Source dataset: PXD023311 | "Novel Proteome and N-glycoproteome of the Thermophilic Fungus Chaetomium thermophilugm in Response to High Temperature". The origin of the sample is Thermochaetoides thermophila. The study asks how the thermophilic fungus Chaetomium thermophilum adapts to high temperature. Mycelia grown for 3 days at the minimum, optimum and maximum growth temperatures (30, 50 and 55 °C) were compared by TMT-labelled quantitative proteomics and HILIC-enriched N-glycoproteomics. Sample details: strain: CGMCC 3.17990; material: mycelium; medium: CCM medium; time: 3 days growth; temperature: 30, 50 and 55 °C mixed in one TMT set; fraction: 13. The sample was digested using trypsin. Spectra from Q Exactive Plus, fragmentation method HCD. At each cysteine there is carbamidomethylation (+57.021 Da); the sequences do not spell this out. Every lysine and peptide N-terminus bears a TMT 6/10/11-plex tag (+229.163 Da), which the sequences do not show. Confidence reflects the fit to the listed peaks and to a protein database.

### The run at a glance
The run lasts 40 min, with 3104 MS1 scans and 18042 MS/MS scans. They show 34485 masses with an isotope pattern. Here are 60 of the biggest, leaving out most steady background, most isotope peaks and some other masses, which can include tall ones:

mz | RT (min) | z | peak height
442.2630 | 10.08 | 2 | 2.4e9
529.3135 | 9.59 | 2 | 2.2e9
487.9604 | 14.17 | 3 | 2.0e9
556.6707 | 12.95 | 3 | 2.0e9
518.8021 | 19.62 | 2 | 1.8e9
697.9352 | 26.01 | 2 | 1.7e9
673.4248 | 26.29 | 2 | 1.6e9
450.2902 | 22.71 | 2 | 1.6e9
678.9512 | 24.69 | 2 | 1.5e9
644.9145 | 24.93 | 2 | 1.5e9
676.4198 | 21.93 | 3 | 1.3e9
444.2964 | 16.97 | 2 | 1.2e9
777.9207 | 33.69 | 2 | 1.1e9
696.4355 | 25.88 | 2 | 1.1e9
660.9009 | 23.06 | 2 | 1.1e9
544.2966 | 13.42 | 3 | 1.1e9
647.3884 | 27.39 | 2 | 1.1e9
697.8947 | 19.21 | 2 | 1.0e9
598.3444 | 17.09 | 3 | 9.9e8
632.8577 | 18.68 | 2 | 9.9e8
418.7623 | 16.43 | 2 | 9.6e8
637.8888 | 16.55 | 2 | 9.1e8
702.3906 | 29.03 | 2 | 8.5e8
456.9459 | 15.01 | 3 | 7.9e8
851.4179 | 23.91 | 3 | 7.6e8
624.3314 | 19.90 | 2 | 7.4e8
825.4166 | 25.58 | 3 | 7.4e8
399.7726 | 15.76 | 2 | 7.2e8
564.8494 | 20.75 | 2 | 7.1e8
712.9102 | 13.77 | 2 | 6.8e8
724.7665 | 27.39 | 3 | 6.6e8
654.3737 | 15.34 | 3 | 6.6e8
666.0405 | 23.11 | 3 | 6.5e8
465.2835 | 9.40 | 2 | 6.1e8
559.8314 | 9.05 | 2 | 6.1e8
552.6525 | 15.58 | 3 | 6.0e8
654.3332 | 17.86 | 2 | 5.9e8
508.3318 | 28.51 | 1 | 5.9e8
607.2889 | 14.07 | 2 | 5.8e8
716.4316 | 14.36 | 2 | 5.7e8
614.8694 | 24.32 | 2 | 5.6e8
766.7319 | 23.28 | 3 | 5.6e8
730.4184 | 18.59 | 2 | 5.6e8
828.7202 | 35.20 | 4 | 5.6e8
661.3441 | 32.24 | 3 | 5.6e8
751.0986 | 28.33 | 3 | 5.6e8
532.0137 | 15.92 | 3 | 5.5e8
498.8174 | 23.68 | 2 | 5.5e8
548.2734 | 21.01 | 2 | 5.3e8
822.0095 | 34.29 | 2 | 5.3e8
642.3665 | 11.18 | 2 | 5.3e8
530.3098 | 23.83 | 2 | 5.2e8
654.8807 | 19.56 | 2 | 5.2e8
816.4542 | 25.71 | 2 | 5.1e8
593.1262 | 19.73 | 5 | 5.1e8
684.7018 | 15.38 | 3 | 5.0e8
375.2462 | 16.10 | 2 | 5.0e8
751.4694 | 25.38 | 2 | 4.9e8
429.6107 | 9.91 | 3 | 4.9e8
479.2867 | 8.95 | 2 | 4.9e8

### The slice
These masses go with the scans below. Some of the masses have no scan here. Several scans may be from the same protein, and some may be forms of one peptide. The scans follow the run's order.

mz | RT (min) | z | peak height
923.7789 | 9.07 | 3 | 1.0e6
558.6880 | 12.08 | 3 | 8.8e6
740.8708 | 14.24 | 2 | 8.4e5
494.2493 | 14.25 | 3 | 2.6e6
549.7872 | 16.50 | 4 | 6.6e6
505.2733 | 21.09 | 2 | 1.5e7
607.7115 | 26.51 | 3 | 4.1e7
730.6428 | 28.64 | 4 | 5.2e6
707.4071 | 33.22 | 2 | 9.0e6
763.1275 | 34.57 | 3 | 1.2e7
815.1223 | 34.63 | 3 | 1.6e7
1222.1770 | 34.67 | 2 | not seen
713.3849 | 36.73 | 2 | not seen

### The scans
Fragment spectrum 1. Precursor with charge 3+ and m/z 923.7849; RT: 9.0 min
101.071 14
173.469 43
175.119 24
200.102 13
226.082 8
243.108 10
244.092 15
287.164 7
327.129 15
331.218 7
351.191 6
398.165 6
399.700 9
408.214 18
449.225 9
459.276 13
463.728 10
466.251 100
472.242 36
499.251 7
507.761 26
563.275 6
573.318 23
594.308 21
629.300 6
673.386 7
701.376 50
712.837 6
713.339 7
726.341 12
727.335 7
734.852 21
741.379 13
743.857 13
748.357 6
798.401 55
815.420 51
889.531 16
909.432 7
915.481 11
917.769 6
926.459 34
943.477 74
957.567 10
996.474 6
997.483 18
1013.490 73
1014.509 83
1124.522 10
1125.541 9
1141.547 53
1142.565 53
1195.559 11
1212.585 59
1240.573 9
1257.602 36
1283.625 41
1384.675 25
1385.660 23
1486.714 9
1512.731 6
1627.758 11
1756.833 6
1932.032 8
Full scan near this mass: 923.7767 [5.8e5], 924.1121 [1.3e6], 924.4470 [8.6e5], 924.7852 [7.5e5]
Fragment assignments:
| m/z | ion |
|---|---|
| 175.119 | y1 +R |
| 466.251 | y4 +PGH |
| 594.308 | y5 +Q |
| 741.379 | y6 +F |
| 798.401 | y7 +G |
| 399.700 | y7²⁺ |
| 926.459 | y8 +Q |
| 463.728 | y8²⁺ |
| 1013.490 | y9 +S |
| 1141.547 | y10 +Q |
| 1212.585 | y11 +A |
| 1283.625 | y12 +A |
| 1384.675 | y13 +T |
| 1512.731 | y14 +Q |
| 1627.758 | y15 +D |
| 331.218 | b1 +T |
| 459.276 | b2 +Q |
| 573.318 | b3 +N |
| 701.376 | b4 +Q |
| 815.420 | b5 +N |
| 943.477 | b6 +Q |
| 1014.509 | b7 +A |
| 1142.565 | b8 +Q |
| 1257.602 | b9 +D |
| 1385.660 | b10 +Q |
| 1486.714 | b11 +T |
| 1756.833 | b14 +AAQ |
| 351.191 | y3-H2O |
| 449.225 | y4-NH3 |
| 909.432 | y8-NH3 |
| 996.474 | y9-NH3 |
| 1124.522 | y10-NH3 |
| 1195.559 | y11-NH3 |
| 748.357 | y14-NH3²⁺ |
| 997.483 | b7-NH3 |
| 1125.541 | b8-NH3 |
| 1240.573 | b9-NH3 |
| 673.386 | a4 |
| 915.481 | a6 |
| 917.769 | precursor-H2O³⁺ |
| 200.102 | int QA |
| 243.108 | int QN |
| 244.092 | int QD |
| 101.071 | Q immonium |
Best candidate: TQNQNQAQDQTAAQSQGFQPGHR
Assignment confidence: probable, 90%
From: RNB domain-containing protein (CTHT_0027950, G0S7F4, Chaetomium thermophilum)

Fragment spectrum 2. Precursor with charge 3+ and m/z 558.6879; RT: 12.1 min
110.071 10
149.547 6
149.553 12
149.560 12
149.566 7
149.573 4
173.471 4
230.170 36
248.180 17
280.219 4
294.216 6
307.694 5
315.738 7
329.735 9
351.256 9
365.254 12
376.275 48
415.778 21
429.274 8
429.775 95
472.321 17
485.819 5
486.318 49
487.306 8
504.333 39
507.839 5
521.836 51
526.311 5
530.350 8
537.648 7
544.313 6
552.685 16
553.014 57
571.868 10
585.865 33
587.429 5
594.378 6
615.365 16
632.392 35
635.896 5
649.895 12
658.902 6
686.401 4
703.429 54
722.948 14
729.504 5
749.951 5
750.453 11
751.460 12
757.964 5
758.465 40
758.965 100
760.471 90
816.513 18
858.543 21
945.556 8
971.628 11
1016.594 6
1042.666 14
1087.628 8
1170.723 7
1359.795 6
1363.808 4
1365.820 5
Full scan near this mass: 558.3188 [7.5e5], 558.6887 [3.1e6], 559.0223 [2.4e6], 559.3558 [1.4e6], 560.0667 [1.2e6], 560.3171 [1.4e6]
Fragment assignments:
| m/z | ion |
|---|---|
| 376.275 | y1 +K |
| 504.333 | y2 +Q |
| 632.392 | y3 +Q |
| 703.429 | y4 +A |
| 816.513 | y5 +I |
| 945.556 | y6 +E |
| 1016.594 | y7 +A |
| 1087.628 | y8 +A |
| 544.313 | y8²⁺ |
| 587.429 | b1 +K |
| 294.216 | b1²⁺ |
| 329.735 | b2²⁺ +A |
| 729.504 | b3 +A |
| 365.254 | b3²⁺ |
| 858.543 | b4 +E |
| 429.775 | b4²⁺ |
| 971.628 | b5 +I |
| 486.318 | b5²⁺ |
| 1042.666 | b6 +A |
| 521.836 | b6²⁺ |
| 1170.723 | b7 +Q |
| 585.865 | b7²⁺ |
| 649.895 | b8²⁺ +Q |
| 487.306 | y2-NH3 |
| 615.365 | y3-NH3 |
| 686.401 | y4-NH3 |
| 552.685 | precursor-H2O³⁺ |
| 553.014 | precursor-NH3³⁺ |
| 230.170 | tag ion |
Best candidate: KAAEIAQQK
Assignment confidence: secure, 99%
From: RNB domain-containing protein (CTHT_0027950, G0S7F4, Chaetomium thermophilum)

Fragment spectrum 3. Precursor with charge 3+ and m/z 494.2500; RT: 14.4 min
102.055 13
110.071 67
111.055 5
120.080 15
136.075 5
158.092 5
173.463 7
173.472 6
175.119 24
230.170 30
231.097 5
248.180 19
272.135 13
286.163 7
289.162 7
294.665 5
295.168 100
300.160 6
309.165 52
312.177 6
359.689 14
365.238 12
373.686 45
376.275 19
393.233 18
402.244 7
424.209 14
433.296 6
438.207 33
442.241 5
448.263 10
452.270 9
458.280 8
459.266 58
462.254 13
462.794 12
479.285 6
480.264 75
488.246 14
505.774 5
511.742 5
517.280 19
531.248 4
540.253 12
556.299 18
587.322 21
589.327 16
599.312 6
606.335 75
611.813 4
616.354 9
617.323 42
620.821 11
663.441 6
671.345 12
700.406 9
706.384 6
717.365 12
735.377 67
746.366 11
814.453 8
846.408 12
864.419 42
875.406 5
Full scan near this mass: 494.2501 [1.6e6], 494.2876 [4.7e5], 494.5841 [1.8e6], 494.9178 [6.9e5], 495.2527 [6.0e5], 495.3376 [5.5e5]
Fragment assignments:
| m/z | ion |
|---|---|
| 175.119 | y1 +R |
| 289.162 | y2 +N |
| 402.244 | y3 +L |
| 459.266 | y4 +G |
| 606.335 | y5 +F |
| 735.377 | y6 +Q[Deamidated] |
| 864.419 | y7 +E |
| 393.233 | b1 +Y |
| 480.264 | b2 +S |
| 617.323 | b3 +H |
| 309.165 | b3²⁺ |
| 746.366 | b4 +E |
| 373.686 | b4²⁺ |
| 875.406 | b5 +Q[Deamidated] |
| 438.207 | b5²⁺ |
| 511.742 | b6²⁺ +F |
| 540.253 | b7²⁺ +G |
| 158.092 | y1-NH3 |
| 272.135 | y2-NH3 |
| 442.241 | y4-NH3 |
| 846.408 | y7-H2O |
| 462.254 | b2-H2O |
| 599.312 | b3-H2O |
| 300.160 | b3-H2O²⁺ |
| 531.248 | b7-H2O²⁺ |
| 365.238 | a1 |
| 452.270 | a2 |
| 589.327 | a3 |
| 488.246 | precursor-H2O³⁺ |
| 102.055 | E immonium |
| 110.071 | H immonium |
| 120.080 | F immonium |
| 136.075 | Y immonium |
| 230.170 | tag ion |
Best candidate: YSHEQ[Deamidated]FGLNR
Assignment confidence: secure, 99%
From: Transketolase (CTHT_0066780, G0SGL7, Chaetomium thermophilum)

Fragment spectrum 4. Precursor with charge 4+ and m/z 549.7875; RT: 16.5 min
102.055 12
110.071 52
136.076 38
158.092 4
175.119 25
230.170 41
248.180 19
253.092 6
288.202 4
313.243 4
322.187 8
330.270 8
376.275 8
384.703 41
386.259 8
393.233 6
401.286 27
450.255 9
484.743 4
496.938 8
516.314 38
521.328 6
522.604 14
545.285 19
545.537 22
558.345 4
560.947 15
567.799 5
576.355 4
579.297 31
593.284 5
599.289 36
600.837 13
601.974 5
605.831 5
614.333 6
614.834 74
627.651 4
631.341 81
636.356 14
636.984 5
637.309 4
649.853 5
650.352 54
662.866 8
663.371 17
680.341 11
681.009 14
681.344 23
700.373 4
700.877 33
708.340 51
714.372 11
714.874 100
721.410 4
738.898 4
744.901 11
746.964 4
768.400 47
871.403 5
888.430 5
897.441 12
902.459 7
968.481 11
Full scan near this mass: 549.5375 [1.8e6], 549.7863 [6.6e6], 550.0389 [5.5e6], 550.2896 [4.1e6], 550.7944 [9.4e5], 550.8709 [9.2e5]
Fragment assignments:
| m/z | ion |
|---|---|
| 175.119 | y1 +R |
| 288.202 | y2 +L |
| 401.286 | y3 +L |
| 516.314 | y4 +D |
| 631.341 | y5 +D |
| 768.400 | y6 +H |
| 384.703 | y6²⁺ |
| 897.441 | y7 +E |
| 968.481 | y8 +A |
| 484.743 | y8²⁺ |
| 663.371 | y9²⁺ +K |
| 744.901 | y10²⁺ +Y |
| 496.938 | y10³⁺ |
| 902.459 | y13²⁺ +GEE |
| 601.974 | y13³⁺ |
| 393.233 | b1 +Y |
| 450.255 | b2 +G |
| 579.297 | b3 +E |
| 708.340 | b4 +E |
| 871.403 | b5 +Y |
| 614.834 | b6²⁺ +K |
| 650.352 | b7²⁺ +A |
| 714.874 | b8²⁺ +E |
| 522.604 | b9³⁺ +H |
| 560.947 | b10³⁺ +D |
| 599.289 | b11³⁺ +D |
| 636.984 | b12³⁺ +L |
| 158.092 | y1-NH3 |
| 605.831 | b6-H2O²⁺ |
| 680.341 | a4 |
| 545.285 | precursor-H2O⁴⁺ |
| 545.537 | precursor-NH3⁴⁺ |
| 253.092 | int HD |
| 521.328 | int YK |
| 558.345 | int KAE |
| 721.410 | int EYKA |
| 102.055 | E immonium |
| 110.071 | H immonium |
| 136.076 | Y immonium |
| 230.170 | tag ion |
Best candidate: YGEEYKAEHDDLLR
Assignment confidence: secure, 99%
From: Transketolase (CTHT_0066780, G0SGL7, Chaetomium thermophilum)

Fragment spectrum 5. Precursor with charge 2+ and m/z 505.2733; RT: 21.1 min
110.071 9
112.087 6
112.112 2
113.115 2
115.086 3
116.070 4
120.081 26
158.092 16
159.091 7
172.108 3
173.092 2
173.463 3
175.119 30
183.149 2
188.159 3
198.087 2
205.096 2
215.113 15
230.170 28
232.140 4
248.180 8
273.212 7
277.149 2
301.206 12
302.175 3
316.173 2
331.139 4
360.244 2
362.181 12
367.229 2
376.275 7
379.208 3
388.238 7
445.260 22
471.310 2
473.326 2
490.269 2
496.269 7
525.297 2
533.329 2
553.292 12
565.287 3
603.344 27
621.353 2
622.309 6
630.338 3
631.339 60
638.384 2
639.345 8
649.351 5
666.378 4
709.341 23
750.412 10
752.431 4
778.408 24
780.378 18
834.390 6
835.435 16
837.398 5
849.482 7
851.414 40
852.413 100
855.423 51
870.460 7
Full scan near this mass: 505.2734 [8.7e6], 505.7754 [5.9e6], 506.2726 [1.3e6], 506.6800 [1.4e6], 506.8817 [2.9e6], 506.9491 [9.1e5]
Fragment assignments:
| m/z | ion |
|---|---|
| 175.119 | y1 +R |
| 232.140 | y2 +G |
| 379.208 | y3 +F |
| 565.287 | y4 +W |
| 622.309 | y5 +G |
| 709.341 | y6 +S |
| 301.206 | b1 +A |
| 388.238 | b2 +S |
| 445.260 | b3 +G |
| 631.339 | b4 +W |
| 778.408 | b5 +F |
| 835.435 | b6 +G |
| 158.092 | y1-NH3 |
| 215.113 | y2-NH3 |
| 362.181 | y3-NH3 |
| 273.212 | a1 |
| 360.244 | a2 |
| 603.344 | a4 |
| 750.412 | a5 |
| 496.269 | precursor-H2O²⁺ |
| 205.096 | int FG |
| 331.139 | int SGW |
| 112.087 | R-NH3 immonium |
| 120.081 | F immonium |
| 159.091 | W immonium |
| 230.170 | tag ion |
Best candidate: ASGWFGR
Assignment confidence: secure, 99%
From: Uncharacterized protein (CTHT_0013260, G0S1E0, Chaetomium thermophilum)

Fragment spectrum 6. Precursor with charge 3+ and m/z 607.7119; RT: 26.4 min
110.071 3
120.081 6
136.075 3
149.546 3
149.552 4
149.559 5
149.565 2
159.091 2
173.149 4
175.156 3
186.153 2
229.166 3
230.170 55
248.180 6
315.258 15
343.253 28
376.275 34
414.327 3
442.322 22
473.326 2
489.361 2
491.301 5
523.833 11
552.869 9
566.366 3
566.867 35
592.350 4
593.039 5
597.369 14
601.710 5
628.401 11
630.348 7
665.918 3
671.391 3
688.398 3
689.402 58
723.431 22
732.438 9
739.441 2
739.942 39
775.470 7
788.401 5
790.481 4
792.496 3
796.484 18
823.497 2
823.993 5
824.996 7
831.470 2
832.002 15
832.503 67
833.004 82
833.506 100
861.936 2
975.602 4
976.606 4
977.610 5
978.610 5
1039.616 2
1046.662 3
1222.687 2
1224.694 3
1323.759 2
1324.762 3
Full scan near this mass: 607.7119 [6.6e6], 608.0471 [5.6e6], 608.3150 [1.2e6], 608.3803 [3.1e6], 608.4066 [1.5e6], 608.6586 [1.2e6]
Fragment assignments:
| m/z | ion |
|---|---|
| 376.275 | y1 +K |
| 491.301 | y2 +D |
| 592.350 | y3 +T |
| 689.402 | y4 +P |
| 1046.662 | y5 +K |
| 523.833 | y5²⁺ |
| 597.369 | y6²⁺ +F |
| 739.942 | y8²⁺ +VW |
| 343.253 | b1 +I |
| 442.322 | b2 +V |
| 628.401 | b3 +W |
| 775.470 | b4 +F |
| 566.867 | b5²⁺ +K |
| 665.918 | b7²⁺ +PT |
| 723.431 | b8²⁺ +D |
| 671.391 | y4-H2O |
| 315.258 | a1 |
| 414.327 | a2 |
| 601.710 | precursor-H2O³⁺ |
| 790.481 | int VWFK |
| 120.081 | F immonium |
| 159.091 | W immonium |
| 230.170 | tag ion |
Best candidate: IVWFKPTDK
Assignment confidence: secure, 99%
From: RNB domain-containing protein (CTHT_0027950, G0S7F4, Chaetomium thermophilum)

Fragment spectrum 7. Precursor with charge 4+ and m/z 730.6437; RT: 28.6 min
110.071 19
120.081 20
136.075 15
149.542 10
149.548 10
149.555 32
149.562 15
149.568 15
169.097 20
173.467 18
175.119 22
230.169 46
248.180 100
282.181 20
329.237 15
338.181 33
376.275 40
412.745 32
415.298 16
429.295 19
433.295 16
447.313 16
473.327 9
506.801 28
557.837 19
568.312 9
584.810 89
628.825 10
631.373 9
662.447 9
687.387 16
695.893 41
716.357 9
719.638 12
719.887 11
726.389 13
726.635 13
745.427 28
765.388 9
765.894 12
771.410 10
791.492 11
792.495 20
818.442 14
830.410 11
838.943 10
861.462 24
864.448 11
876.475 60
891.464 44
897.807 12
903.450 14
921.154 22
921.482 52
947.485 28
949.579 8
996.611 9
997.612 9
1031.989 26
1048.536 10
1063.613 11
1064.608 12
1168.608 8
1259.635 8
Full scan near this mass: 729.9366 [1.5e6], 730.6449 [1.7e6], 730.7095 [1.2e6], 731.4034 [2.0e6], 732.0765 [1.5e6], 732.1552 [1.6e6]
Fragment assignments: no ion series assigned
Best candidate: no reliable match

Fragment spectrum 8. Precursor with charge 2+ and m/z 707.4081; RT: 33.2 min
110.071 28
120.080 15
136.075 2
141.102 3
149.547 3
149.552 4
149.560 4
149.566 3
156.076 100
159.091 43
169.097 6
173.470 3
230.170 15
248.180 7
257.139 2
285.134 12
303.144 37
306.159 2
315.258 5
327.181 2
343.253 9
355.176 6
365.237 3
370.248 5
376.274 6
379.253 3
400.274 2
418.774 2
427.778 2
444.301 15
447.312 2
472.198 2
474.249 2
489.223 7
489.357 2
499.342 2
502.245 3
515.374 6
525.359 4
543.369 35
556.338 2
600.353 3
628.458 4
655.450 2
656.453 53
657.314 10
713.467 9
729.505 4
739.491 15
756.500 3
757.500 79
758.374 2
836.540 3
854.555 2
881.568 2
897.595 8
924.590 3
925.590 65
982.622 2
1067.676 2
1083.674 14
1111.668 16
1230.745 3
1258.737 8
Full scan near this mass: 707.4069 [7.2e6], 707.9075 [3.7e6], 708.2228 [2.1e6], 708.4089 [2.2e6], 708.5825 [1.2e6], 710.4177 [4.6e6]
Fragment assignments:
| m/z | ion |
|---|---|
| 156.076 | y1 +H |
| 303.144 | y2 +F |
| 489.223 | y3 +W |
| 657.314 | y5 +PA |
| 343.253 | b1 +L |
| 444.301 | b2 +T |
| 543.369 | b3 +V |
| 656.453 | b4 +I |
| 757.500 | b5 +T |
| 854.555 | b6 +P |
| 925.590 | b7 +A |
| 1111.668 | b8 +W |
| 1258.737 | b9 +F |
| 285.134 | y2-H2O |
| 525.359 | b3-H2O |
| 739.491 | b5-H2O |
| 836.540 | b6-H2O |
| 315.258 | a1 |
| 515.374 | a3 |
| 628.458 | a4 |
| 729.505 | a5 |
| 897.595 | a7 |
| 1083.674 | a8 |
| 1230.745 | a9 |
| 141.102 | int PA-CO |
| 169.097 | int PA |
| 355.176 | int PAW |
| 502.245 | int PAWF |
| 110.071 | H immonium |
| 120.080 | F immonium |
| 159.091 | W immonium |
| 230.170 | tag ion |
Best candidate: LTVITPAWFH
Assignment confidence: secure, 99%
From: 5-methyltetrahydropteroyltriglutamate-homocysteine S-methyltransferase-like protein (CTHT_0007760, G0RYS8, Chaetomium thermophilum)

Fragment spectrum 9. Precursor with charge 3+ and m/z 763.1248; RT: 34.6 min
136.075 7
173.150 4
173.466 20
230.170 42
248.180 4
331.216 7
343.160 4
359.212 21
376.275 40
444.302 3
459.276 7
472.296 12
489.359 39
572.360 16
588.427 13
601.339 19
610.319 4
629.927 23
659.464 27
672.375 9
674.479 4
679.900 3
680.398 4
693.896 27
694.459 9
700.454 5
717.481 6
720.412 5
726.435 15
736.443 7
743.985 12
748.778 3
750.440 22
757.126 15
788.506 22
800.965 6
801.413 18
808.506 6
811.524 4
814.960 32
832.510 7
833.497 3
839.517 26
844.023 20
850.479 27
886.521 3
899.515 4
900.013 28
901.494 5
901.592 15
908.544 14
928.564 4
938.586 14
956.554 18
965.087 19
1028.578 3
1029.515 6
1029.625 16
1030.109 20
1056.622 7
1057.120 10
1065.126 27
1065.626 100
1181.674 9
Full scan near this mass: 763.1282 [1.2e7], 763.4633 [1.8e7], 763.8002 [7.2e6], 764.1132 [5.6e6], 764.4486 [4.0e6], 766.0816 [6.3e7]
Fragment assignments:
| m/z | ion |
|---|---|
| 376.275 | y1 +K |
| 489.359 | y2 +L |
| 588.427 | y3 +V |
| 659.464 | y4 +A |
| 788.506 | y5 +E |
| 901.592 | y6 +L |
| 629.927 | y7²⁺ +K |
| 743.985 | y9²⁺ +VE |
| 808.506 | y10²⁺ +E |
| 844.023 | y11²⁺ +A |
| 908.544 | y12²⁺ +E |
| 965.087 | y13²⁺ +L |
| 359.212 | b1 +E |
| 472.296 | b2 +L |
| 601.339 | b3 +E |
| 672.375 | b4 +A |
| 801.413 | b5 +E |
| 693.896 | b8²⁺ +VEK |
| 750.440 | b9²⁺ +L |
| 814.960 | b10²⁺ +E |
| 850.479 | b11²⁺ +A |
| 900.013 | b12²⁺ +V |
| 956.554 | b13²⁺ +L |
| 331.216 | a1 |
| 444.302 | a2 |
| 757.126 | precursor-H2O³⁺ |
| 230.170 | tag ion |
Best candidate: ELEAEVEKLEAVLK
Assignment confidence: secure, 99%
From: Uncharacterized protein (CTHT_0051490, G0SDE4, Chaetomium thermophilum)

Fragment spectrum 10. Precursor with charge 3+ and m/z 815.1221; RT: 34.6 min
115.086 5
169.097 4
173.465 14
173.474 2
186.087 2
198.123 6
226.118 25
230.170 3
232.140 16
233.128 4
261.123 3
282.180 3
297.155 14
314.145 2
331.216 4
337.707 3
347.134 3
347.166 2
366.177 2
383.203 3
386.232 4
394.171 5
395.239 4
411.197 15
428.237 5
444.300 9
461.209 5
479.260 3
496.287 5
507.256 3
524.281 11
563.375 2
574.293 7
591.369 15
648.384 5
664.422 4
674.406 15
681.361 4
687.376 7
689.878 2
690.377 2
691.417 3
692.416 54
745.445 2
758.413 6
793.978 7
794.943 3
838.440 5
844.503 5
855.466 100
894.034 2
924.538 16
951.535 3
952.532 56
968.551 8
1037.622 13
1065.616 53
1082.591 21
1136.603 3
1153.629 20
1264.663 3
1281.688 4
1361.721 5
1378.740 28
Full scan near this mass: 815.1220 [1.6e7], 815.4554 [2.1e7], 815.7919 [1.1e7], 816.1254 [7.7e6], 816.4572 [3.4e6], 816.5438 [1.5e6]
Fragment assignments:
| m/z | ion |
|---|---|
| 232.140 | y2 +GR |
| 347.166 | y3 +D |
| 461.209 | y4 +N |
| 574.293 | y5 +L |
| 687.376 | y6 +L |
| 758.413 | y7 +A |
| 855.466 | y8 +P |
| 428.237 | y8²⁺ |
| 968.551 | y9 +L |
| 1082.591 | y10 +N |
| 1153.629 | y11 +A |
| 1281.688 | y12 +Q |
| 1378.740 | y13 +P |
| 689.878 | y13²⁺ |
| 331.216 | b1 +T |
| 444.300 | b2 +L |
| 591.369 | b3 +F |
| 692.416 | b4 +T |
| 952.532 | b6 +PY |
| 1065.616 | b7 +L |
| 838.440 | y8-NH3 |
| 1136.603 | y11-NH3 |
| 1264.663 | y12-NH3 |
| 1361.721 | y13-NH3 |
| 681.361 | y13-NH3²⁺ |
| 674.406 | b4-H2O |
| 563.375 | a3 |
| 664.422 | a4 |
| 924.538 | a6 |
| 1037.622 | a7 |
| 169.097 | int PA |
| 186.087 | int AN |
| 198.123 | int PQ-CO |
| 226.118 | int PQ |
| 233.128 | int PY-CO |
| 261.123 | int PY |
| 282.180 | int LPA |
| 297.155 | int PQA |
| 314.145 | int QAN |
| 411.197 | int PQAN |
| 524.281 | int PQANL |
| 230.170 | tag ion |
| 690.377 | y13²⁺ 13C |
Best candidate: TLFTPYLPQANLPALLNDGR
Assignment confidence: secure, 99%
From: RNB domain-containing protein (CTHT_0027950, G0S7F4, Chaetomium thermophilum)

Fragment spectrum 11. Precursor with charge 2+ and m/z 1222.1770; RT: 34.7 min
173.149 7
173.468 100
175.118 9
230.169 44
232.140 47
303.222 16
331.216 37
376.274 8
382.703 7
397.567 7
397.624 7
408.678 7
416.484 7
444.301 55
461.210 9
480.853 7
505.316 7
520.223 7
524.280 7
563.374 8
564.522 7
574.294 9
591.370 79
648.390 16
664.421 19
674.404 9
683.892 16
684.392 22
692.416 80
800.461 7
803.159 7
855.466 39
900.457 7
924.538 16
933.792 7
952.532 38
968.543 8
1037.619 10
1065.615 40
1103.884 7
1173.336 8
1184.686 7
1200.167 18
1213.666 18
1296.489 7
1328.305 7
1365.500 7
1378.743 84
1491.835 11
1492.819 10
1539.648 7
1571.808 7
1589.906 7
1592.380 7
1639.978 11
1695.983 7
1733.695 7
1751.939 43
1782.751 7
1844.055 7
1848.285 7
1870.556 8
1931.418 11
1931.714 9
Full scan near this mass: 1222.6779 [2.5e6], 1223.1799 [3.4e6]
Same neutral mass as scan 10, at another charge and at about the same time. Recurring here: that scan's b6, b7, y2, y4, y5, y8, y9 and y13.
Fragment assignments:
| m/z | ion |
|---|---|
| 175.118 | y1 +R |
| 232.140 | y2 +G |
| 461.210 | y4 +ND |
| 574.294 | y5 +L |
| 855.466 | y8 +PAL |
| 968.543 | y9 +L |
| 1378.743 | y13 |
| 1491.835 | y14 +L |
| 1751.939 | y16 +PY |
| 331.216 | b1 +T |
| 444.301 | b2 +L |
| 591.370 | b3 +F |
| 692.416 | b4 +T |
| 952.532 | b6 +PY |
| 1065.615 | b7 +L |
| 674.404 | b4-H2O |
| 303.222 | a1 |
| 563.374 | a3 |
| 664.421 | a4 |
| 924.538 | a6 |
| 1037.619 | a7 |
| 1213.666 | precursor-NH3²⁺ |
| 524.280 | int PQANL |
| 230.169 | tag ion |
Best candidate: TLFTPYLPQANLPALLNDGR
Assignment confidence: secure, 99%
From: RNB domain-containing protein (CTHT_0027950, G0S7F4, Chaetomium thermophilum)

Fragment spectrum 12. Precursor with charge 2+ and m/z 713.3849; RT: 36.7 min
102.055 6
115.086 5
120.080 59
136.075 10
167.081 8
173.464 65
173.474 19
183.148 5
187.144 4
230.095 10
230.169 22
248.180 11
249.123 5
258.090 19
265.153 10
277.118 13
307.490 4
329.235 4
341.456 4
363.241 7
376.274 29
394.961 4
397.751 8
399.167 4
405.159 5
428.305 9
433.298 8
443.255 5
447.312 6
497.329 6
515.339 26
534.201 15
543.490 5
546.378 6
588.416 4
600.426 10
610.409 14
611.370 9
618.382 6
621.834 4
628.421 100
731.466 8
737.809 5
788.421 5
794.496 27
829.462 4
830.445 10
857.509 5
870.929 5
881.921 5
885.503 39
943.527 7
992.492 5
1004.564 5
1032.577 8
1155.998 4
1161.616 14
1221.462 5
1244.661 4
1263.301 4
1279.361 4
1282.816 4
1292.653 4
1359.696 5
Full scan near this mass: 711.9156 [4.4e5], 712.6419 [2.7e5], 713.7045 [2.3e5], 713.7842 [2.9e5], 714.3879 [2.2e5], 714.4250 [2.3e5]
Fragment assignments:
| m/z | ion |
|---|---|
| 265.153 | y2 +VF |
| 329.235 | b1 +V |
| 428.305 | b2 +V |
| 515.339 | b3 +S |
| 628.421 | b4 +L |
| 885.503 | b6 +PC |
| 1032.577 | b7 +F |
| 1161.616 | b8 +E |
| 497.329 | b3-H2O |
| 610.409 | b4-H2O |
| 600.426 | a4 |
| 857.509 | a6 |
| 405.159 | int PCF |
| 534.201 | int PCFE |
| 102.055 | E immonium |
| 120.080 | F immonium |
| 230.169 | tag ion |
Best candidate: VVSLPCFEVF
Assignment confidence: secure, 99%
From: Transketolase (CTHT_0066780, G0SGL7, Chaetomium thermophilum)

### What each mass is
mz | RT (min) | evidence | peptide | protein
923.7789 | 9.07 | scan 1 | TQNQNQAQDQTAAQSQGFQPGHR | RNB domain-containing protein (G0S7F4)
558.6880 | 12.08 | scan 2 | KAAEIAQQK | RNB domain-containing protein (G0S7F4)
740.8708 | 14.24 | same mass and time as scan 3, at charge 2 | YSHEQ[Deamidated]FGLNR | Transketolase (G0SGL7)
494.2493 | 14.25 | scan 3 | YSHEQ[Deamidated]FGLNR | Transketolase (G0SGL7)
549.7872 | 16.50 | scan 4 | YGEEYKAEHDDLLR | Transketolase (G0SGL7)
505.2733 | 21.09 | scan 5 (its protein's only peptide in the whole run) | ASGWFGR | Uncharacterized protein (G0S1E0) (rests on one peptide)
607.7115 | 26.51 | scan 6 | IVWFKPTDK | RNB domain-containing protein (G0S7F4)
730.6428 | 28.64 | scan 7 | no label | -
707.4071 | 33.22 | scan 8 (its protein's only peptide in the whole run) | LTVITPAWFH | 5-methyltetrahydropteroyltriglutamate-homocysteine S-methyltransferase-like protein (G0RYS8) (rests on one peptide)
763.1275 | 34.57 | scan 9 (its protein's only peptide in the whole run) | ELEAEVEKLEAVLK | Uncharacterized protein (G0SDE4) (rests on one peptide)
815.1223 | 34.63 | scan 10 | TLFTPYLPQANLPALLNDGR | RNB domain-containing protein (G0S7F4)
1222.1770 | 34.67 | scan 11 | TLFTPYLPQANLPALLNDGR | RNB domain-containing protein (G0S7F4)
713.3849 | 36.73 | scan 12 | VVSLPCFEVF | Transketolase (G0SGL7)

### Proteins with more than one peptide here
- Scans 1, 2, 6, 10 and 11: 4 peptides of RNB domain-containing protein (CTHT_0027950, G0S7F4, Chaetomium thermophilum). These scans cover residues 185-193, 293-315, 409-428 and 621-629 of its 1348 residues.
- Scans 3, 4 and 12: 3 peptides of Transketolase (CTHT_0066780, G0SGL7, Chaetomium thermophilum). These scans cover residues 319-332, 585-594 and 626-635 of its 686 residues.